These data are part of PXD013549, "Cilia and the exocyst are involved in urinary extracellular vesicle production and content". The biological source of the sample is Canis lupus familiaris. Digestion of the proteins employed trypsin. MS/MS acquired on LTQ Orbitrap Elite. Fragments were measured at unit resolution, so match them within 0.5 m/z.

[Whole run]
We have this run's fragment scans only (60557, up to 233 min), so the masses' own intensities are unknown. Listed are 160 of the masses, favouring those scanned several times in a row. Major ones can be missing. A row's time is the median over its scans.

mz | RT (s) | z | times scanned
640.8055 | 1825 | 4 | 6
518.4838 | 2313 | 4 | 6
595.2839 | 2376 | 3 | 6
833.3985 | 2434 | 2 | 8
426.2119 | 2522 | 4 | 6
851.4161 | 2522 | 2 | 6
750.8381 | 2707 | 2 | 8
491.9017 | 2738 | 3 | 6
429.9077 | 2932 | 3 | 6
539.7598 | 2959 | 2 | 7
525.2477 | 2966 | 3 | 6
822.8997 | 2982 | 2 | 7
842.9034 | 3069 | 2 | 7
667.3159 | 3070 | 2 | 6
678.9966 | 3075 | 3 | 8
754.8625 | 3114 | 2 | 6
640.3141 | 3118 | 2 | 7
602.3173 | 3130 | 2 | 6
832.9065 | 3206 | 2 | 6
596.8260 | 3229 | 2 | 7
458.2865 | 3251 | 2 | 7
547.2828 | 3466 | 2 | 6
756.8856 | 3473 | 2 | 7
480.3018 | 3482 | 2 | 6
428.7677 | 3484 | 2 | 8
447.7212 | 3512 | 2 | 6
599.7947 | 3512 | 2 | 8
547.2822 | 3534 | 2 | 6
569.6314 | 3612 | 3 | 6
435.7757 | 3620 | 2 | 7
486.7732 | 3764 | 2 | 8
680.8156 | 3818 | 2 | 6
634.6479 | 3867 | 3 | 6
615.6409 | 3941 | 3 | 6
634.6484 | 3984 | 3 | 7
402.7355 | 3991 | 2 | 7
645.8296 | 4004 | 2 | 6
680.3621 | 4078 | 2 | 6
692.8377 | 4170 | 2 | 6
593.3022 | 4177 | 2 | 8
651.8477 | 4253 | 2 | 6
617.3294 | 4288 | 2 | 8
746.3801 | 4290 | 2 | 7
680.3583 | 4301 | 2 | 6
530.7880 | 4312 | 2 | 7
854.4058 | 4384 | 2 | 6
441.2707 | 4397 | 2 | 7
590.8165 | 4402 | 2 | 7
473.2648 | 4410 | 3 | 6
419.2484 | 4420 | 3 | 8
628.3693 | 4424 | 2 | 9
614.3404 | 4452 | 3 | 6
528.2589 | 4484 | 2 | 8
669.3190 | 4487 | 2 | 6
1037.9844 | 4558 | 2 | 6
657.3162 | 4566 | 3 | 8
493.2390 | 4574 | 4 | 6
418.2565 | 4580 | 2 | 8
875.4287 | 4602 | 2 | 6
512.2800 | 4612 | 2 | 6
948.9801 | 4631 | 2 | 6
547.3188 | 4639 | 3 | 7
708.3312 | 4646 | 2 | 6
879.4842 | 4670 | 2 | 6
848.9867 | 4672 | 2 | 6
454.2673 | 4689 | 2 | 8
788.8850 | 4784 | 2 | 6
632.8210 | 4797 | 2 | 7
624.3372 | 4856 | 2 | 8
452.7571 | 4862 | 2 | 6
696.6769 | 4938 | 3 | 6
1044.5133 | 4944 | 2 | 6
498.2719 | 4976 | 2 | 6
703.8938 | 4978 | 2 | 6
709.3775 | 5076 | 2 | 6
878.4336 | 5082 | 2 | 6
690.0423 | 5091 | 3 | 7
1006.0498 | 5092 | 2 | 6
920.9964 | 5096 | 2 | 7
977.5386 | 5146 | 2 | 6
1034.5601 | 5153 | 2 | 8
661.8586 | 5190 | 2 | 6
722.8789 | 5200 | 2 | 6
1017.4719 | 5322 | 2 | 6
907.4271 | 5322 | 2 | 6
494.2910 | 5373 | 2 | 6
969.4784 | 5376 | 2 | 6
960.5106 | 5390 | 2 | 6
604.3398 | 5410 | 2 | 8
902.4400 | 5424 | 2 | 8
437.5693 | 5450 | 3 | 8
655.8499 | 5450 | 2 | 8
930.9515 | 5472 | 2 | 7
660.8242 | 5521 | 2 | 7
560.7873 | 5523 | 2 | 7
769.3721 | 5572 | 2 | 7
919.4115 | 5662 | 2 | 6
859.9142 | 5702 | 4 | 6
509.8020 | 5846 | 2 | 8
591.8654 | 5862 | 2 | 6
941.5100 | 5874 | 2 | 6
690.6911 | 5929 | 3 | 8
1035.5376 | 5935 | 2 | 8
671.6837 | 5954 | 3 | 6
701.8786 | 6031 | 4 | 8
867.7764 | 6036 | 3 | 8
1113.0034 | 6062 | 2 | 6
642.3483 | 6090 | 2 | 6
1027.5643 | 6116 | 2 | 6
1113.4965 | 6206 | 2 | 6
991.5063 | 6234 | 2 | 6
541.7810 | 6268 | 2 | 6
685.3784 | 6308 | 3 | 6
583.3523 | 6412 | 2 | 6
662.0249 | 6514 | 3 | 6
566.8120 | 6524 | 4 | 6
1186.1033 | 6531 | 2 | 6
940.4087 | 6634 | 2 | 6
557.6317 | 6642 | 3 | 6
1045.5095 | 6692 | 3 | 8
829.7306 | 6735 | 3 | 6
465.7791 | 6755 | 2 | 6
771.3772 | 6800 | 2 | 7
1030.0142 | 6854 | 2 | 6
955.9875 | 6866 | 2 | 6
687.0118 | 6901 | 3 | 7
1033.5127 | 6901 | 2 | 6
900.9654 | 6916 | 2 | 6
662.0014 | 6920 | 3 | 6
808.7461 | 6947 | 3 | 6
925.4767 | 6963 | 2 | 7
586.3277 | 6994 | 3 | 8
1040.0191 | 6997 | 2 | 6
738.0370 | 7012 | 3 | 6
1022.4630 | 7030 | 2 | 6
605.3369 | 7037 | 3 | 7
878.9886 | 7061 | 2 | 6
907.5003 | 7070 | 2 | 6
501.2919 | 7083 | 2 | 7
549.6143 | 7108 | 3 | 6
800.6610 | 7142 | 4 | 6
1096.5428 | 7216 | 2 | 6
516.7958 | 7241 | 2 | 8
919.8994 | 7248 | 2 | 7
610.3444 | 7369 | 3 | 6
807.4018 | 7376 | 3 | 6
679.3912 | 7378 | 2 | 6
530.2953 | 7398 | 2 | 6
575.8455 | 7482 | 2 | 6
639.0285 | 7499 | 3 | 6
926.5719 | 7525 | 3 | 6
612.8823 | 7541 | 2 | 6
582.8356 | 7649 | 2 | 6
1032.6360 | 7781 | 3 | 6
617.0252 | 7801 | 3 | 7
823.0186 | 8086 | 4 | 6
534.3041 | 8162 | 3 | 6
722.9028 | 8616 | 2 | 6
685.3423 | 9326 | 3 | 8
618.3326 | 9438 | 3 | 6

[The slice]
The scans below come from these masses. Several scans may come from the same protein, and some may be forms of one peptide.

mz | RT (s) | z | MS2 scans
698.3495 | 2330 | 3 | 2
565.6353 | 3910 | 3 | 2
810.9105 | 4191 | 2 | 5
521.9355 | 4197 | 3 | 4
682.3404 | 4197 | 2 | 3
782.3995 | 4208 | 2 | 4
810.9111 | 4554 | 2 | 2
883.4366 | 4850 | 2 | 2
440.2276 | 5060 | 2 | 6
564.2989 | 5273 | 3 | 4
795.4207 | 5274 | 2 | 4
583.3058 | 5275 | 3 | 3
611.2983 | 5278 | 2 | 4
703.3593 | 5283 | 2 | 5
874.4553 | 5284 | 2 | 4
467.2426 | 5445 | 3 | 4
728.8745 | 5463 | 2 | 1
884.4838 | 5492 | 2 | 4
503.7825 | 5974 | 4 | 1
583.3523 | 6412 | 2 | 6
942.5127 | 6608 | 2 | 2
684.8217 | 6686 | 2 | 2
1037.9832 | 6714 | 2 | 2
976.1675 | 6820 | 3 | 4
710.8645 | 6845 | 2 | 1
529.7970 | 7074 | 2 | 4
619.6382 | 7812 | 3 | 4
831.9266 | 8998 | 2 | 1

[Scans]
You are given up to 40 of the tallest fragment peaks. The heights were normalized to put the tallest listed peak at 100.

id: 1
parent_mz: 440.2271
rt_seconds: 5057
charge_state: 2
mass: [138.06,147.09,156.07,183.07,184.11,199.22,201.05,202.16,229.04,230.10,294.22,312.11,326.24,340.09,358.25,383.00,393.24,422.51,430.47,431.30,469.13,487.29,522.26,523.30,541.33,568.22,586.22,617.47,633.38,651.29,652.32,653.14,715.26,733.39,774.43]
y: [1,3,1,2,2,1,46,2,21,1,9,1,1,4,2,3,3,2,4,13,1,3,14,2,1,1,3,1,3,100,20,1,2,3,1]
Best hit: DLEEVFK
How sure: 0.99
Protein: Annexin A13 (ANXA13, Q29471)
Ion assignments: y5 651.29 | a2 201.05 | b2 229.04 | y5 iso1 652.32 | y4 522.26 | parent-H2O^2 431.30 | y2 294.22 | b3-H2O 340.09 | b5 586.22 | y3 393.24 | y5-H2O 633.38 | b4 487.29 | y1 147.09 | b6 733.39 | b3 358.25 | y4 iso1 523.30 | b5-H2O 568.22 | b4-H2O 469.13

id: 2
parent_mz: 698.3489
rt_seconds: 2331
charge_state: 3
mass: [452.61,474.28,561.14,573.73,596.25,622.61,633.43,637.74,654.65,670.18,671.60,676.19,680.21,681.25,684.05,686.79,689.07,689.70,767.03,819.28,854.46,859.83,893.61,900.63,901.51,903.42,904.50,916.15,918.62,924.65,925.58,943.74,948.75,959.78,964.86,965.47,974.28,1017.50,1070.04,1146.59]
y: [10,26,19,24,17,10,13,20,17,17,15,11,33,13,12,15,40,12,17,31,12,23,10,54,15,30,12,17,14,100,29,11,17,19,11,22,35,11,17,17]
Best hit: HRPGVLGGENEKEEGEEVK
How sure: 0.99
Protein: 1-phosphatidylinositol 4,5-bisphosphate phosphodiesterase (PLCB3, A0A8C0MXB8)
Ion assignments: b17^2 924.65 | y17^2 900.63 | y12^2 689.07 | b18^2 974.28 | y7 819.28 | b9 903.42 | y8^2 474.28 | b11^2 or b16^3 573.73 | b16^2 859.83 | b12^2 637.74 | y5 561.14 | y10^2 596.25 | b14^2 767.03 | b11 1146.59 | b9 iso1 904.50 | b18-H2O^2 964.86 | b10 1017.50 | b9^2 452.61

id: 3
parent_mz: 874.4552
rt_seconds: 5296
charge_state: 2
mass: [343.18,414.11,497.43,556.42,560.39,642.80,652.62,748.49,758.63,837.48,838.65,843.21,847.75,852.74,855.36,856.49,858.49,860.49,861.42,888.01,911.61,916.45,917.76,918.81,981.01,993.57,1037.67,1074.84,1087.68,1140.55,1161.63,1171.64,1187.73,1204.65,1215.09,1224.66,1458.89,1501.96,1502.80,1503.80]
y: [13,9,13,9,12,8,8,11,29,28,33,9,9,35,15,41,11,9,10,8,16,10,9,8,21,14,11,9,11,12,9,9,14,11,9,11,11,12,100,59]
Best hit: (+57.02)-TALALLDRPSEYDAR
How sure: 0.35
Protein: Annexin A13 (ANXA13, Q29471), if the peptide is right
Ion assignments: b13 1502.80 | b13 iso1 1503.80 | y7 837.48 | b8 911.61 | y8 993.57 | y8^2 497.43 | b3 or y3-H2O 343.18 | b11 1224.66 | y10-NH3 1204.65

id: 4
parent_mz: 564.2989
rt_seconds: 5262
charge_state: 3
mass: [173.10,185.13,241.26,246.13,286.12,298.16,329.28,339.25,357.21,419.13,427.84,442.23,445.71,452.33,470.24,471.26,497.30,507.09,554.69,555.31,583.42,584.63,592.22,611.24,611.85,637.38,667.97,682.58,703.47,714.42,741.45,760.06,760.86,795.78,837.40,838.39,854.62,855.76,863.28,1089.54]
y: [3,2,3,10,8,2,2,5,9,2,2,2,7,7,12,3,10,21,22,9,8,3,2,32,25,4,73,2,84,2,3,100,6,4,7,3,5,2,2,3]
Best hit: TALALLDRPSEYDAR
How sure: 0.99
Protein: Annexin A13 (ANXA13, Q29471)
Ion assignments: y13^2 760.06 | y12^2 703.47 | y11^2 667.97 | y10^2 611.24 | y9^2 554.69 | y13^3 507.09 | b5 470.24 | y2 246.13 | y8^2 497.30 | b4 357.21 | b6 583.42 | b3 286.12 | b5-H2O 452.33 | y7 837.40 | b8 854.62 | b4-H2O 339.25 | b2 173.10 | y7 iso1 838.39 | b5 iso1 471.26 | a4 329.28 | b8^2 427.84 | b8 iso1 855.76

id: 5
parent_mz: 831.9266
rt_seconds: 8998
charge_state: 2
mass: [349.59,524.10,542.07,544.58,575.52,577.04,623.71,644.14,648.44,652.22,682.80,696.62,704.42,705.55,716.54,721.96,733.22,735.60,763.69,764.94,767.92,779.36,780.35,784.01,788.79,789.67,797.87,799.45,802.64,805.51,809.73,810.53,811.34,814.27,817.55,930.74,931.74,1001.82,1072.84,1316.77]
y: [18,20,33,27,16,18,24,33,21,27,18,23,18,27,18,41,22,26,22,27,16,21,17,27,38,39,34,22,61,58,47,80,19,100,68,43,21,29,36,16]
Best hit: GMGTDEAAIIEILSSR
How sure: 0.99
Protein: Annexin A13 (ANXA13, Q29471)
Ion assignments: y7 817.55 | y8 930.74 | y10 1072.84 | y9 1001.82 | b8 733.22 | y8 iso1 931.74 | y6 704.42 | y12 1316.77 | y5 575.52

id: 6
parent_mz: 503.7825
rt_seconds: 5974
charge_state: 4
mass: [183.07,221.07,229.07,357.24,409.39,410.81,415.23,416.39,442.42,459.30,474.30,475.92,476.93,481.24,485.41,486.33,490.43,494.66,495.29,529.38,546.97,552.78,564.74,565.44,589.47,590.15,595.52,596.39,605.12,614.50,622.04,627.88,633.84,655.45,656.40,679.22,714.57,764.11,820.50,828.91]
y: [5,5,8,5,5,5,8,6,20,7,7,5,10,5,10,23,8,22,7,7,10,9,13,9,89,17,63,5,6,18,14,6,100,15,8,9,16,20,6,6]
Best hit: LDQEVAEVDKNIELLRK
How sure: 0.99
Protein: Tumor susceptibility 101 (TSG101, A0A8C0TMJ4)
Ion assignments: y16^3 633.84 | y15-H2O^3 589.47 | y15^3 595.52 | b4 486.33 | y13^2 764.11 | y10^2 614.50 | y12^2 714.57 | b10^2 or y9^2 564.74 | y12^3 476.93 | y11^2 679.22 | y14^3 552.78 | b2 229.07 | y4 529.38 | b3 357.24

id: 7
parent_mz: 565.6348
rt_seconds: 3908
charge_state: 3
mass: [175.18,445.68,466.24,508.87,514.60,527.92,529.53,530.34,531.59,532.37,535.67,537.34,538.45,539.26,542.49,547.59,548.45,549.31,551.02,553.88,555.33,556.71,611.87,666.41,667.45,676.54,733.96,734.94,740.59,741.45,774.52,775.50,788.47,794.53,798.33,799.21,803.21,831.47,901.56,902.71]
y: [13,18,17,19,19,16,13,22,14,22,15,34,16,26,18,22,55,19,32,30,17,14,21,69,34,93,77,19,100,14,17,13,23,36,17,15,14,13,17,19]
Best hit: TNKEIMAIKEAYQR
How sure: 0.99
Protein: Annexin A13 (ANXA13, Q29471)
Ion assignments: y12^2 740.59 | y11^2 676.54 | y5 666.41 | y6 794.53 | y4 537.34 | y5 iso1 667.45 | b7 788.47 | y10^2 611.87 | b8 901.56 | y9^2 555.33 | y3 466.24 | y4 iso1 538.45 | y1 175.18

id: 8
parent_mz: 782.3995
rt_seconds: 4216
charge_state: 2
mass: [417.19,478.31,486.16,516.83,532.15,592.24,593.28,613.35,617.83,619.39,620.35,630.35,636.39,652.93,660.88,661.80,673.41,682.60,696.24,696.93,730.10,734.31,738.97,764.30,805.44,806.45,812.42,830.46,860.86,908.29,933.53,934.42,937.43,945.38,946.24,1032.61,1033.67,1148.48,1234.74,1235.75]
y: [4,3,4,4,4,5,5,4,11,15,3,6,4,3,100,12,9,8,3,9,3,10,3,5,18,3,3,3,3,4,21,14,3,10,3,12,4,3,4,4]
Best hit: SLESDVKADTSGNLK
How sure: 0.99
Protein: Annexin A13 (ANXA13, Q29471)
Ion assignments: y9 933.53 | y8 805.44 | y6 619.39 | y9 iso1 934.42 | y10 1032.61 | y12^2 617.83 | b9 945.38 | y7 734.31 | y13-H2O^2 673.41 | y13^2 682.60 | y10 iso1 1033.67 | y12 1234.74 | b6-H2O 613.35 | b5 532.15 | b4 417.19 | y10^2 516.83 | y6 iso1 620.35 | b8 830.46 | y14^2 738.97 | b9 iso1 946.24 | y8 iso1 806.45 | b8-H2O 812.42

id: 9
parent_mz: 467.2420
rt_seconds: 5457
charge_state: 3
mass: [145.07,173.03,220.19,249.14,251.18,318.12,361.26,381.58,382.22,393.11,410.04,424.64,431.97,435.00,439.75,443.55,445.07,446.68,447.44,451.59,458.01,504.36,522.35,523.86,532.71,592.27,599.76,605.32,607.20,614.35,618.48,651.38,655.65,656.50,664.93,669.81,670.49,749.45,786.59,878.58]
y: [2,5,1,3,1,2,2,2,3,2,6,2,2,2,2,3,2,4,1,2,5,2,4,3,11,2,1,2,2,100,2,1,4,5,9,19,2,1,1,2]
Best hit: ATYGKDLEEVFK
How sure: 0.99
Protein: Annexin A13 (ANXA13, Q29471)
Ion assignments: y10^2 614.35 | y9^2 532.71 | y11^2 664.93 | y10^3 410.04 | b2 173.03 | y4 522.35 | y9-H2O^2 523.86 | y10-H2O^2 605.32 | a2 145.07

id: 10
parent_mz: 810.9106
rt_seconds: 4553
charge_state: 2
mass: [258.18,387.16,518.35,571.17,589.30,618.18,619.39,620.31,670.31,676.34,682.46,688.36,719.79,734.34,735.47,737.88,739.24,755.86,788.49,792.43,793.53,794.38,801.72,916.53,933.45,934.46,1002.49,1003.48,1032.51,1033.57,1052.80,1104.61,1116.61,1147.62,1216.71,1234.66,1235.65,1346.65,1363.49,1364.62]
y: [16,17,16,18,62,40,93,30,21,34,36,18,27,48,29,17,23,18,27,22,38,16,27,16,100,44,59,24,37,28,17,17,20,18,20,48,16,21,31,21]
Relative to scan 8, this peptide measures about 57.02 Da heavier. The peaks in common include scan 8's y6, y7, y9, y10, y12, y12^2 and y13^2. Shifted by that mass: that scan's b5 to 589.30, b9 to 1002.49.
Best hit: (+57.02)-SLESDVKADTSGNLK
How sure: 0.85
Protein: Annexin A13 (ANXA13, Q29471)
Ion assignments: y9 933.45 | y6 619.39 | b5 589.30 | b9 1002.49 | y7 734.34 | y12 1234.66 | y9 iso1 934.46 | y12^2 618.18 | y10 1032.51 | y13^2 682.46 | y13 1363.49 | y6 iso1 620.31 | y7 iso1 735.47 | y10 iso1 1033.57 | parent-H2O^2 801.72 | b9 iso1 1003.48 | y13 iso1 1364.62 | b6-H2O 670.31 | y13-NH3 1346.65 | y12-H2O 1216.71 | y11 1147.62 | b5-H2O 571.17 | b6 688.36 | b3 387.16 | b14^2 737.88 | y12 iso1 1235.65 | y9-NH3 916.53 | b2 258.18 | y5 518.35

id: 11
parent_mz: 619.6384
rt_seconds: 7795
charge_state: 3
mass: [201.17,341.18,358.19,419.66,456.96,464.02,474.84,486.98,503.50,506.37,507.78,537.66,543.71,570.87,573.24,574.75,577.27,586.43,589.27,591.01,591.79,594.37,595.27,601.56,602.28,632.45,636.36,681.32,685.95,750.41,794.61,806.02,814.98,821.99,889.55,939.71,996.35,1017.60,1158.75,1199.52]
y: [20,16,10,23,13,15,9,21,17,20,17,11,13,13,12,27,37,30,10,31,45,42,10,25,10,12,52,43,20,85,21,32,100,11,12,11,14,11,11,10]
Best hit: DLEEVFKSDLSGNFEK
How sure: 0.99
Protein: Annexin A13 (ANXA13, Q29471)
Ion assignments: y14^2 814.98 | y13^2 750.41 | y11^2 636.36 | y6 681.32 | y5 594.37 | y5-NH3 577.27 | y14-H2O^2 806.02 | b5 586.43 | y7 794.61 | y12^2 685.95 | a2 201.17 | y6^2 or b3-NH3 341.18 | y9 996.35 | y14^3 543.71 | b11^2 632.45 | b3 358.19 | y5 iso1 595.27 | b10^2 589.27 | b8^2 474.84

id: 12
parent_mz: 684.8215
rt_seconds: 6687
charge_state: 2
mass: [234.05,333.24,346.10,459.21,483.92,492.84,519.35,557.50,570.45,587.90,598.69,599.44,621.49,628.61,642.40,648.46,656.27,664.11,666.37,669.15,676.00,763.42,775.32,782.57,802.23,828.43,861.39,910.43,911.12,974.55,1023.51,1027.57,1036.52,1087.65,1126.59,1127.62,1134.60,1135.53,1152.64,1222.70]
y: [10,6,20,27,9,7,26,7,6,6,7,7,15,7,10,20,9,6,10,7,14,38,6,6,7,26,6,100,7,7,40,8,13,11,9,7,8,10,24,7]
Best hit: SEEIFDEWVSK
How sure: 0.99
Protein: Oxysterol-binding protein (OSBPL3, A0A8C0QM67)
Ion assignments: y7 910.43 | y8 1023.51 | y6 763.42 | b4 459.21 | y4 519.35 | y9 1152.64 | b3 346.10 | y5 648.46 | parent-H2O^2 676.00 | b8 1036.52 | b9 1135.53 | y2 234.05 | y9-H2O 1134.60 | b10 1222.70 | y3 333.24

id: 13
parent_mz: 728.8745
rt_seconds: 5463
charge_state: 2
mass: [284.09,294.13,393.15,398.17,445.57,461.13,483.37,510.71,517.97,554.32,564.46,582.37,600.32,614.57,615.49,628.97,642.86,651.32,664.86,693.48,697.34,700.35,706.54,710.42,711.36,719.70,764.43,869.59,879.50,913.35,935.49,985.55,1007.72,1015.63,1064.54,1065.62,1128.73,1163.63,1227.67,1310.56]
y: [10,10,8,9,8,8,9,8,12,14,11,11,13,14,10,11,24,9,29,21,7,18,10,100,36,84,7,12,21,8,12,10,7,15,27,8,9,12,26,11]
Relative to scan 1, this peptide measures about 577.29 Da heavier. Recurring here: that scan's y2 and y5. Shifted by that mass: that scan's b3 to 935.49 (b8 here), b5 to 1163.63 (b10 here).
Best hit: (+57.02)-ATYGKDLEEVFK
How sure: 0.85
Protein: Annexin A13 (ANXA13, Q29471)
Ion assignments: parent-H2O^2 719.70 | y11^2 664.86 | b9 or y9 1064.54 | y10 1227.67 | b6 693.48 | y7 879.50 | y10^2 614.57 | b10 1163.63 | b8 935.49 | b10^2 582.37 | y2 294.13 | y5 651.32 | y6 764.43 | y8 1007.72

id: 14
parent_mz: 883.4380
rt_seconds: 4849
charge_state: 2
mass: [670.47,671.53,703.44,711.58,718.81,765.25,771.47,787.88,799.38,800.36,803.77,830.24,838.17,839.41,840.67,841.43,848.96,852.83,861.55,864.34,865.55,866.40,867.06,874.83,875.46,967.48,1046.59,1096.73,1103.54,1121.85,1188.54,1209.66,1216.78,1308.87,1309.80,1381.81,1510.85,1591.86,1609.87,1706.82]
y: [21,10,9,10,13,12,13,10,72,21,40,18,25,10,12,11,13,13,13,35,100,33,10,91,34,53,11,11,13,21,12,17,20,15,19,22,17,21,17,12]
Best hit: RVETALESC(+57.02)GLNFNR
How sure: 0.99
Protein: 1-phosphatidylinositol 4,5-bisphosphate phosphodiesterase (PLCB3, A0A8C0MXB8)
Ion assignments: parent-H2O^2 874.83 | b7 799.38 | y8 967.48 | y12 1381.81 | b7 iso1 800.36 | b14 1591.86 | b6 670.47 | b11 1216.78 | y13 1510.85 | y10 1209.66 | y14 1609.87 | b10 1103.54 | b9 1046.59 | y9 1096.73 | b6 iso1 671.53 | y6-NH3 703.44

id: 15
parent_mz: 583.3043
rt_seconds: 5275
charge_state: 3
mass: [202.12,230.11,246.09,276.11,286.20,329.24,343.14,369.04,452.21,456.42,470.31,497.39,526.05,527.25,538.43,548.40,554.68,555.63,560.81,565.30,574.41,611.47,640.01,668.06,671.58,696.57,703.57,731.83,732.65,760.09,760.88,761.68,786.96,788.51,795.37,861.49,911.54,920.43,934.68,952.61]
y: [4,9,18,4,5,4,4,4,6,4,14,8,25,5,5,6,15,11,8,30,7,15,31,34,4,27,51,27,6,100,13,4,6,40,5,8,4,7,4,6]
Relative to scan 4, the neutral mass is about 57.02 Da heavier. The peaks in common include scan 4's y2, y8^2, y9^2, y10^2, y11^2, y12^2 and y13^2. Moved by the same mass, divided by the ion's charge: that scan's b2 to 230.11, b8 to 911.54, b8^2 to 456.42.
Best hit: (+57.02)-TALALLDRPSEYDAR
How sure: 0.80
Protein: Annexin A13 (ANXA13, Q29471), if the peptide is right
Ion assignments: y13^2 760.09 | y12^2 703.57 | y11^2 668.06 | y2 246.09 | y9^2 554.68 | y10^2 611.47 | b2 230.11 | y8^2 497.39 | b10^2 548.40 | y14^2 795.37 | b8^2 456.42 | a2 202.12 | b8 911.54

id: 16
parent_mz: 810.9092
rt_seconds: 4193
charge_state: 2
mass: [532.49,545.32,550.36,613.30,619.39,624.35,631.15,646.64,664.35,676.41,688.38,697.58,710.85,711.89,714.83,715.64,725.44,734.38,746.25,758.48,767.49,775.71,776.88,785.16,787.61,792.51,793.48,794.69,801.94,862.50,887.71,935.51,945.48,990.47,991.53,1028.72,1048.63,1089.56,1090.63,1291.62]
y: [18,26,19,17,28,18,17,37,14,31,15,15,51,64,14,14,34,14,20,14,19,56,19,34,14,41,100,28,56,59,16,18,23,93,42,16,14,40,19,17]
Best hit: no peptide assigned

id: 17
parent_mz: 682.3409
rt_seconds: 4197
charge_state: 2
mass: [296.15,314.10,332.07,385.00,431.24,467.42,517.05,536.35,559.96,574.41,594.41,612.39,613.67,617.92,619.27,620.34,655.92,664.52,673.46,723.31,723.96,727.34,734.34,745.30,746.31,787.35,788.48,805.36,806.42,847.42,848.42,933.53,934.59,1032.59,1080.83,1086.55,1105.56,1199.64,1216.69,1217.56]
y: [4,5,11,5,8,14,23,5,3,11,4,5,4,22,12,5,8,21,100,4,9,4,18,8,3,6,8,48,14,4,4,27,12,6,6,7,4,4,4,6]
Relative to scan 8, the neutral mass is about 200.12 Da lighter. The peaks in common include scan 8's y6, y7, y8, y9, y10, y10^2 and y12^2. Shifted by that mass: scan 8's b5 to 332.07 (b3 here), b9 to 745.30 (b7 here).
Best hit: ESDVKADTSGNLK
How sure: 0.99
Protein: Annexin A13 (ANXA13, Q29471)
Ion assignments: parent-H2O^2 673.46 | y8 805.36 | y9 933.53 | y10^2 517.05 | y12^2 617.92 | y7 734.34 | y8 iso1 806.42 | y9^2 or b9^2 467.42 | y6 619.27 | y9 iso1 934.59 | b3 332.07 | y11^2 574.41 | b7 745.30 | y8-NH3 788.48 | b11-H2O 1086.55 | y10 1032.59 | y8-H2O 787.35 | b6-H2O 612.39 | b3-H2O 314.10 | y6 iso1 620.34 | y12-H2O 1216.69 | b12-H2O 1199.64 | b7-H2O 727.34 | b7 iso1 746.31

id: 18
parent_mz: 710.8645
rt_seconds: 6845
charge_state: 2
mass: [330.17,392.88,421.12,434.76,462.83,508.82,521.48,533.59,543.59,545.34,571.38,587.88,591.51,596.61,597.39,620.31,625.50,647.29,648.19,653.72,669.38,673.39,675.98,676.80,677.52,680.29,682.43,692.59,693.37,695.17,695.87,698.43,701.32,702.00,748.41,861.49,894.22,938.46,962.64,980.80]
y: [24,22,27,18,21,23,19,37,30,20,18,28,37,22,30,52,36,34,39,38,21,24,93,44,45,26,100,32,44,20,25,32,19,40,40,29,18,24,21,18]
Best hit: DLTETLQSELSGK
How sure: 0.99
Protein: Annexin (A0A8C0R9F9)
Ion assignments: y6 620.31 | y7 748.41 | parent-H2O^2 702.00 | y8 861.49 | b3 330.17 | b6 673.39 | y9 962.64

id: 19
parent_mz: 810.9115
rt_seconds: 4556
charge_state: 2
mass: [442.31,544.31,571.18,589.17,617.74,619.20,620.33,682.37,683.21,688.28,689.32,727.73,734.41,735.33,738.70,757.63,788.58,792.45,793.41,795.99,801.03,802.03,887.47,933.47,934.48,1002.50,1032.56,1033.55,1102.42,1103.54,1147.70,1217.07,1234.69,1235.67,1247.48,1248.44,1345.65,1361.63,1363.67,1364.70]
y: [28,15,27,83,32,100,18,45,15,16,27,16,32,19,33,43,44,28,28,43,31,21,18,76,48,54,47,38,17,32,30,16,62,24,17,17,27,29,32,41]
The same precursor as scan 10 and at about the same time. The peaks in common include scan 10's y7, y9, y10, y11, y12, y12^2, y13 and y13^2.
Best hit: (+57.02)-SLESDVKADTSGNLK
How sure: 0.85
Protein: Annexin A13 (ANXA13, Q29471)
Ion assignments: b5 589.17 | y9 933.47 | y12 1234.69 | b9 1002.50 | y9 iso1 934.48 | y10 1032.56 | y13^2 682.37 | y10 iso1 1033.55 | y12^2 617.74 | b10 1103.54 | y13 1363.67 | y7 734.41 | y11 1147.70 | b13 1361.63 | y13-H2O 1345.65 | b5-H2O 571.18 | y12 iso1 1235.67 | y7 iso1 735.33 | b8 887.47 | b12 1247.48 | b6 688.28

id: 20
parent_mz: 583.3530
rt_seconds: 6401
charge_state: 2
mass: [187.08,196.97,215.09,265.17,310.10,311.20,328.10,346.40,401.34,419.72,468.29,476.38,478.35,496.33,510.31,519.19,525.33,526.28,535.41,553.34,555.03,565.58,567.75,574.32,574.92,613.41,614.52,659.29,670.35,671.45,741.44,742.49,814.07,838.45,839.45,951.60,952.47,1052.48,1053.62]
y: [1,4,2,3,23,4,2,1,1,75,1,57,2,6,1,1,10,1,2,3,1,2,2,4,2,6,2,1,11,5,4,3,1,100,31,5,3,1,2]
Best hit: ITLPAGPDILR
How sure: 0.99
Protein: Mal, T cell differentiation protein 2 (MAL2, A0A8C0YSX1)
Ion assignments: y8 838.45 | y8^2 419.72 | y9^2 476.38 | y8 iso1 839.45 | b3-H2O 310.10 | y6 670.35 | a6 525.33 | b5 496.33 | y5 613.41 | y6 iso1 671.45 | y9 951.60 | parent-H2O^2 574.32 | y7 741.44 | y9 iso1 952.47 | b6 553.34 | b5-H2O 478.35 | y5 iso1 614.52 | y3 401.34

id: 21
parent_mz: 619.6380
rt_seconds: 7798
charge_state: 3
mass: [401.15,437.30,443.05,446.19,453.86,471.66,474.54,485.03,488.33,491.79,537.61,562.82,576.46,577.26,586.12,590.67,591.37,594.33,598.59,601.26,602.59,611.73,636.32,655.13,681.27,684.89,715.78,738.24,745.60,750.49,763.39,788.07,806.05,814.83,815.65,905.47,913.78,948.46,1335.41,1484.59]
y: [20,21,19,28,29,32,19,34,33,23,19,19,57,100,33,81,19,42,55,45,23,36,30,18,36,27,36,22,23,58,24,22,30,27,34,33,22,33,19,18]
The same precursor as scan 11 and at about the same time. Shared peaks include scan 11's b5, b8^2, y5, y6, y11^2, y13^2 and y14^2.
Best hit: DLEEVFKSDLSGNFEK
How sure: 0.99
Protein: Annexin A13 (ANXA13, Q29471)
Ion assignments: y13^2 750.49 | y5 594.33 | y6 681.27 | b5 586.12 | b8 948.46 | y11^2 636.32 | y14-H2O^2 806.05 | y8-H2O^2 446.19 | y14^2 814.83 | b8^2 474.54 | y10^2 562.82

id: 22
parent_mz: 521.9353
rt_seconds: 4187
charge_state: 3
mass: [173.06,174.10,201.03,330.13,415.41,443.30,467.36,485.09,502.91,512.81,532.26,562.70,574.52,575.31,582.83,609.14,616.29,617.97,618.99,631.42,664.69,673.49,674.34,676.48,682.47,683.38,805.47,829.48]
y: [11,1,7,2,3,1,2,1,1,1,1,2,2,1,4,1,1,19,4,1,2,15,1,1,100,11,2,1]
The same neutral mass as scan 8, at another charge and at about the same time. Recurring here: that scan's y8, y12^2 and y13^2.
Best hit: SLESDVKADTSGNLK
How sure: 0.99
Protein: Annexin A13 (ANXA13, Q29471)
Ion assignments: y13^2 682.47 | y12^2 617.97 | y13-H2O^2 673.49 | a2 173.06 | b2 201.03 | b3 330.13 | y8 805.47 | y9^2 467.36

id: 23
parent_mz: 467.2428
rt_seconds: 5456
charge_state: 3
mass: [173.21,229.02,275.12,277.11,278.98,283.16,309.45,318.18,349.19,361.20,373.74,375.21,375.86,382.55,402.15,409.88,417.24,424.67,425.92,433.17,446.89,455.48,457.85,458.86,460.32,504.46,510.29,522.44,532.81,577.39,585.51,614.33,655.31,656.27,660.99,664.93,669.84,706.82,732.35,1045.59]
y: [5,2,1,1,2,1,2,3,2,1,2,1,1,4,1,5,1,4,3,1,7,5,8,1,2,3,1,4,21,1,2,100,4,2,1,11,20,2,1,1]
The same precursor as scan 9 and at about the same time. Recurring here: that scan's b2, y4, y9^2, y10^2, y10^3 and y11^2.
Best hit: ATYGKDLEEVFK
How sure: 0.99
Protein: Annexin A13 (ANXA13, Q29471)
Ion assignments: y10^2 614.33 | y9^2 532.81 | y11^2 664.93 | b2 173.21 | y10^3 409.88 | y6^2 382.55 | y4 522.44 | b3-H2O 318.18

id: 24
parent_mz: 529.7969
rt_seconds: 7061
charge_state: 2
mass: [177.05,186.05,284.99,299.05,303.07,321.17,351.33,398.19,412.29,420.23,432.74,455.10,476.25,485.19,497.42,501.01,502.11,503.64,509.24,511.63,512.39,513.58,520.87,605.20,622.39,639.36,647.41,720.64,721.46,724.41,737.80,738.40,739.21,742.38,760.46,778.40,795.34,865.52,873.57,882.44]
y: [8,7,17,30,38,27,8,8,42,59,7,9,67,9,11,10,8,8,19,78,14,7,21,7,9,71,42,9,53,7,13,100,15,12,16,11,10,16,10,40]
Best hit: NALLNLVGSSA
How sure: 0.99
Protein: Annexin (A0A8C0R9F9)
Ion assignments: b7 738.40 | b6 639.36 | y5 420.23 | b7-NH3 721.46 | b4 412.29 | y7 647.41 | b9 882.44 | b3 299.05 | y4 321.17 | parent-H2O^2 520.87 | b5-NH3 509.24 | b9-NH3 865.52 | y8 760.46 | b7 iso1 739.21 | y8-H2O 742.38 | b8-NH3 778.40 | y9 873.57 | b6-NH3 622.39 | y2 177.05 | b2 186.05

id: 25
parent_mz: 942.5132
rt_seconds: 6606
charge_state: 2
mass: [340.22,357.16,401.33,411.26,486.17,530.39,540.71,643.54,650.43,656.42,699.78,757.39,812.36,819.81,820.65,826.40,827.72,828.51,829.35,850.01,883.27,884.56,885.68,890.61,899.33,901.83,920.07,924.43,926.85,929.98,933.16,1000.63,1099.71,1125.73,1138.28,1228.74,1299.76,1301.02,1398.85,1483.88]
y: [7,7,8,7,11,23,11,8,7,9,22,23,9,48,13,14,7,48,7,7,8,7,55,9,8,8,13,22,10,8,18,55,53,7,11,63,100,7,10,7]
Against scan 6, this peptide measures about 128.09 Da lighter. Shared peaks include scan 6's b3 and b4. Moved by the same mass, divided by the ion's charge: scan 6's y4 to 401.33 (y3 here), y12^2 to 650.43 (y11^2 here).
Best hit: LDQEVAEVDKNIELLR
How sure: 0.99
Protein: Tumor susceptibility 101 (TSG101, A0A8C0TMJ4)
Ion assignments: y11 1299.76 | y10 1228.74 | y8 1000.63 | y7 885.68 | y9 1099.71 | y14^2 828.51 | a7 or y6 757.39 | y4 530.39 | b4 486.17 | y12 1398.85 | b6 656.42 | y5 643.54 | y3 401.33 | y11^2 650.43 | b13 1483.88 | b8 884.56 | b3 357.16 | b3-NH3 340.22

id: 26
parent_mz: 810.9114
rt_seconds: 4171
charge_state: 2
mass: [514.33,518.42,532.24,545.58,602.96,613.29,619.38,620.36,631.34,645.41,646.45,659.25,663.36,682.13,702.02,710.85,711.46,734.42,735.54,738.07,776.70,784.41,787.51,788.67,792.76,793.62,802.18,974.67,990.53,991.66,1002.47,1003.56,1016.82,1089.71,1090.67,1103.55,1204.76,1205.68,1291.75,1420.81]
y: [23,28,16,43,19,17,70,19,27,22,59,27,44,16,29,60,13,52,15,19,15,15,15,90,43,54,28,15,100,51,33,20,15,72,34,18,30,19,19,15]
The same precursor as scan 19, but 6 min earlier. A modification may sit on another residue here, which would move the fragments between the two sites. Shared peaks include that scan's b9, b10 and y7.
Best hit: SLESDVK(+57.02)ADTSGNLK
How sure: 0.70
Protein: Annexin A13 (ANXA13, Q29471), if the peptide is right
Ion assignments: y9 990.53 | y10 1089.71 | y6 619.38 | y13^2 710.85 | y12^2 646.45 | y7 734.42 | y9 iso1 991.66 | y10^2 545.58 | y10 iso1 1090.67 | b9 1002.47 | y11 1204.76 | y13-H2O^2 702.02 | parent-H2O^2 802.18 | y5 518.42 | b6 631.34 | b5-H2O 514.33 | b9 iso1 1003.56 | y11^2 602.96 | y11 iso1 1205.68 | y12 1291.75 | b14^2 738.07 | y6 iso1 620.36 | b10 1103.55 | b6-H2O 613.29 | b5 532.24 | y8-H2O 787.51 | y7 iso1 735.54 | y13 1420.81

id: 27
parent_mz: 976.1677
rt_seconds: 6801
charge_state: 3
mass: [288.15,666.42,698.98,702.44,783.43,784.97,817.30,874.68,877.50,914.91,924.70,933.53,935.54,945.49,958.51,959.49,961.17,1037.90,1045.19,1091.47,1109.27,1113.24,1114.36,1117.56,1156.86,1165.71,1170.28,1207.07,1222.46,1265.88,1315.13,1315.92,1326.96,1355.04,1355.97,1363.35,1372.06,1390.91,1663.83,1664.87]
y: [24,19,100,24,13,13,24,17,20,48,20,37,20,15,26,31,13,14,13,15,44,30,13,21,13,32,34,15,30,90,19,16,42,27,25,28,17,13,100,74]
Best hit: AILVSLLQANRDEGDDVD(+57.02)KDLAGQDAK
How sure: 0.45
Runners-up: AILVSLLQANRDEGDD(+57.02)VDKDLAGQDAK (0.10); AILVSLLQANRDEGDDVDK(+57.02)DLAGQDAK (0.10)
Protein: Annexin A13 (ANXA13, Q29471), if the peptide is right
Ion assignments, assuming the first: y23^2 1265.88 | y25^3 914.91 | y20^2 1109.27 | y21^2 1165.71 | y22^2 1222.46 | b20^2 1113.24 | b25^2 1355.04 | y7 702.44 | y8 or y15^2 817.30 | y10 1117.56 | y24^3 877.50 | y12^2 666.42 | y24^2 1315.13 | y16^2 874.68 | y25^2 1372.06 | y9 945.49 | b26^2 1390.91 | y19^2 1045.19

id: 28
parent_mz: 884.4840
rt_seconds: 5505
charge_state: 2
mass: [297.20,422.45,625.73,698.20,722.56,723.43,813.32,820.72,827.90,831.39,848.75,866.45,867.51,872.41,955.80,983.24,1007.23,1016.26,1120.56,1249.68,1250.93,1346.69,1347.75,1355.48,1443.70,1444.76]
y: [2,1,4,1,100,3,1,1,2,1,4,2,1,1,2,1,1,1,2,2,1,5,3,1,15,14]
Best hit: GAPVPPPPNPAVSFPAPR
How sure: 0.90
Protein: Mal, T cell differentiation protein 2 (MAL2, A0A8C0YSX1)
Ion assignments: y14^2 722.56 | y14 1443.70 | y14 iso1 1444.76 | y13 1346.69 | y12^2 625.73 | y13 iso1 1347.75

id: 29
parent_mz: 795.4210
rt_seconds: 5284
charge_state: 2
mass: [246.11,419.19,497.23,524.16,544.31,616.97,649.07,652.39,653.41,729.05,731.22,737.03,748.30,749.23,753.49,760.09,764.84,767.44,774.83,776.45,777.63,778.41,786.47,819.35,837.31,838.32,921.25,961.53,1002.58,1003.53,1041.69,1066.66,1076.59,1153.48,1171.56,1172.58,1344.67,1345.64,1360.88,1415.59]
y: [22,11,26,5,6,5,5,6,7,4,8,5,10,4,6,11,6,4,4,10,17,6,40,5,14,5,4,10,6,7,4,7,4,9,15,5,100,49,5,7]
Against scan 4, this peptide measures about 101.05 Da lighter. Recurring here: scan 4's y2, y7, y8^2 and y13^2. Shifted by that mass: scan 4's b8 to 753.49 (b7 here).
Best hit: ALALLDRPSEYDAR
How sure: 0.99
Protein: Annexin A13 (ANXA13, Q29471)
Ion assignments: b12 1344.67 | b12 iso1 1345.64 | parent-H2O^2 786.47 | y8^2 497.23 | y2 246.11 | y7 837.31 | y7^2 419.19 | y13^2 760.09 | b10 1066.66 | y5 653.41 | b13 1415.59 | b7 753.49 | y7 iso1 838.32 | y7-H2O 819.35 | y4 524.16

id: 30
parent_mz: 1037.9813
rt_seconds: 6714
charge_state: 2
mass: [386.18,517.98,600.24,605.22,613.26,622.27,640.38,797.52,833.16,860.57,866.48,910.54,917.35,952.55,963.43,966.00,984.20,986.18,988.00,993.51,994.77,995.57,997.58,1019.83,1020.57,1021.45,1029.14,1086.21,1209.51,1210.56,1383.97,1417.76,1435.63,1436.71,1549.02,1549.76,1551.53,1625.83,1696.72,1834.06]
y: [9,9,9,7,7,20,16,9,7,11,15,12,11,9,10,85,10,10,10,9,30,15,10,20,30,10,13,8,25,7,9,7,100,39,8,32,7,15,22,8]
Best hit: GSPHFNPEPDAEALYTAMK
How sure: 0.99
Protein: Annexin (A0A8C0R9F9)
Ion assignments: y13 1435.63 | y17^2 966.00 | y13 iso1 1436.71 | y14 1549.76 | y11 1209.51 | y15 1696.72 | b6-H2O 622.27 | b6 640.38 | b8 866.48 | b15 1625.83 | parent-H2O^2 1029.14 | y16^2 917.35 | b9 963.43 | y9 997.58 | y7 797.52 | y16 1834.06 | y5 613.26 | y11 iso1 1210.56 | y13-H2O 1417.76 | y11^2 605.22

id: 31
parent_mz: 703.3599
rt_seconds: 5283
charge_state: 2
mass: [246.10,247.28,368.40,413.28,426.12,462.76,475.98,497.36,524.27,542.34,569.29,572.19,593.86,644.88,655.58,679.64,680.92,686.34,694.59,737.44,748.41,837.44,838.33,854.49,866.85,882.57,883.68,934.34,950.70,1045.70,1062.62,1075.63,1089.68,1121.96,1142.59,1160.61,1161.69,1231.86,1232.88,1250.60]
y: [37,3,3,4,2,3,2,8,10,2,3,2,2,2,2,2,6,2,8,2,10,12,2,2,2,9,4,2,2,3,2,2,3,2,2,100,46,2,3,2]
Relative to scan 29, the neutral mass is about 184.12 Da lighter. Shared peaks include that scan's y2, y4, y7 and y8^2. Moved by the same mass: scan 29's b7 to 569.29 (b5 here), b10 to 882.57 (b8 here), b12 to 1160.61 (b10 here), b13 to 1231.86 (b11 here).
Best hit: ALLDRPSEYDAR
How sure: 0.99
Protein: Annexin A13 (ANXA13, Q29471)
Ion assignments: b10 1160.61 | b10 iso1 1161.69 | y2 246.10 | y7 837.44 | y4 524.27 | b8 882.57 | y8^2 497.36 | parent-H2O^2 694.59 | b8 iso1 883.68 | b4 413.28 | b9 1045.70 | b5 569.29 | b11 1231.86 | y7 iso1 838.33 | b10-H2O 1142.59

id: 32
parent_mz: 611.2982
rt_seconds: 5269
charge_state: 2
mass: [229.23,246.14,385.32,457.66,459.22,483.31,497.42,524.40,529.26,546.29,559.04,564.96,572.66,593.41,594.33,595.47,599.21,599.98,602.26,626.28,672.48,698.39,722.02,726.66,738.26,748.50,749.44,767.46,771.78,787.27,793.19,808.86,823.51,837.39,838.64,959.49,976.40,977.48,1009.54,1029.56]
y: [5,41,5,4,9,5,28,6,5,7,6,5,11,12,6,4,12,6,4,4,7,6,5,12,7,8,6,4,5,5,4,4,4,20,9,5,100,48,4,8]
Compared with scan 31, the neutral mass is about 184.12 Da lighter. Recurring here: scan 31's y2, y7 and y8^2. Shifted by that mass: that scan's b5 to 385.32 (b3 here), b8 to 698.39 (b6 here), b10 to 976.40 (b8 here).
Best hit: LDRPSEYDAR
How sure: 0.70
Protein: Annexin A13 (ANXA13, Q29471), if the peptide is right
Ion assignments: b8 976.40 | b8 iso1 977.48 | y2 246.14 | y8^2 497.42 | y7 837.39 | b9-H2O 1029.56 | b6 698.39 | b8-NH3 959.49 | b3 385.32

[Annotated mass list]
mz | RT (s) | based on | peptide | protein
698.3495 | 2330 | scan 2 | HRPGVLGGENEKEEGEEVK | PLCB3
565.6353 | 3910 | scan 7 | TNKEIMAIKEAYQR | ANXA13
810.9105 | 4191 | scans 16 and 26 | SLESDVK(+57.02)ADTSGNLK (uncertain) | ANXA13, if the peptide is right
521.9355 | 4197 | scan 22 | SLESDVKADTSGNLK | ANXA13
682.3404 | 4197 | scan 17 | ESDVKADTSGNLK | ANXA13
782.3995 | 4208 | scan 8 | SLESDVKADTSGNLK | ANXA13
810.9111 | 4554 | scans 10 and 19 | (+57.02)-SLESDVKADTSGNLK | ANXA13
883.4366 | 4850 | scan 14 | RVETALESC(+57.02)GLNFNR | PLCB3
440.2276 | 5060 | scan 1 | DLEEVFK | ANXA13
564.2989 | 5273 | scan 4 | TALALLDRPSEYDAR | ANXA13
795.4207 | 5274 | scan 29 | ALALLDRPSEYDAR | ANXA13
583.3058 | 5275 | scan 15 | (+57.02)-TALALLDRPSEYDAR (uncertain) | ANXA13, if the peptide is right
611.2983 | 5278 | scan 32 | LDRPSEYDAR (uncertain) | ANXA13, if the peptide is right
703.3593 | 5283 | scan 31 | ALLDRPSEYDAR | ANXA13
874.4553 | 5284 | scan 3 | (+57.02)-TALALLDRPSEYDAR (only a guess) | ANXA13, if the peptide is right
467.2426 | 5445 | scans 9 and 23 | ATYGKDLEEVFK | ANXA13
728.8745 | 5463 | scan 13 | (+57.02)-ATYGKDLEEVFK | ANXA13
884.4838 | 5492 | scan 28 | GAPVPPPPNPAVSFPAPR | MAL2
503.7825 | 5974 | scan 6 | LDQEVAEVDKNIELLRK | TSG101
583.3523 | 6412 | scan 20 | ITLPAGPDILR | MAL2
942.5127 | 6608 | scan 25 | LDQEVAEVDKNIELLR | TSG101
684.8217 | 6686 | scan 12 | SEEIFDEWVSK | OSBPL3
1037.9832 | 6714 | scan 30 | GSPHFNPEPDAEALYTAMK | Annexin (A0A8C0R9F9)
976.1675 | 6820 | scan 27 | AILVSLLQANRDEGDDVD(+57.02)KDLAGQDAK (only a guess) | ANXA13, if the peptide is right
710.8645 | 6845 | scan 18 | DLTETLQSELSGK | Annexin (A0A8C0R9F9)
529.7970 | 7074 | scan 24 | NALLNLVGSSA | Annexin (A0A8C0R9F9)
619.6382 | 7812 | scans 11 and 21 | DLEEVFKSDLSGNFEK | ANXA13
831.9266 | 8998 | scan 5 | GMGTDEAAIIEILSSR | ANXA13

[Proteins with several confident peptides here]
- Scans 1, 4, 5, 7, 8, 9, 10, 11, 13, 17, 19, 21, 22, 23, 29 and 31: 10 peptides of Annexin A13 (ANXA13, Q29471). These scans cover residues 29-44, 58-93, 117-130 and 135-149 of its 316 residues. Scans 3, 15, 26, 27 and 32 may belong here too.
- Scans 2 and 14: 2 peptides of 1-phosphatidylinositol 4,5-bisphosphate phosphodiesterase (PLCB3, A0A8C0MXB8). These scans cover residues 185-199 and 1007-1025 of its 1230 residues.
- Scans 6 and 25: 2 peptides of Tumor susceptibility 101 (TSG101, A0A8C0TMJ4). These scans cover residues 278-294 of its 396 residues.
- Scans 18, 24 and 30: 3 peptides of Annexin (A0A8C0R9F9). These scans cover residues 31-49, 84-96 and 331-341 of its 341 residues.
- Scans 20 and 28: 2 peptides of Mal, T cell differentiation protein 2 (MAL2, A0A8C0YSX1). These scans cover residues 5-33 of its 176 residues.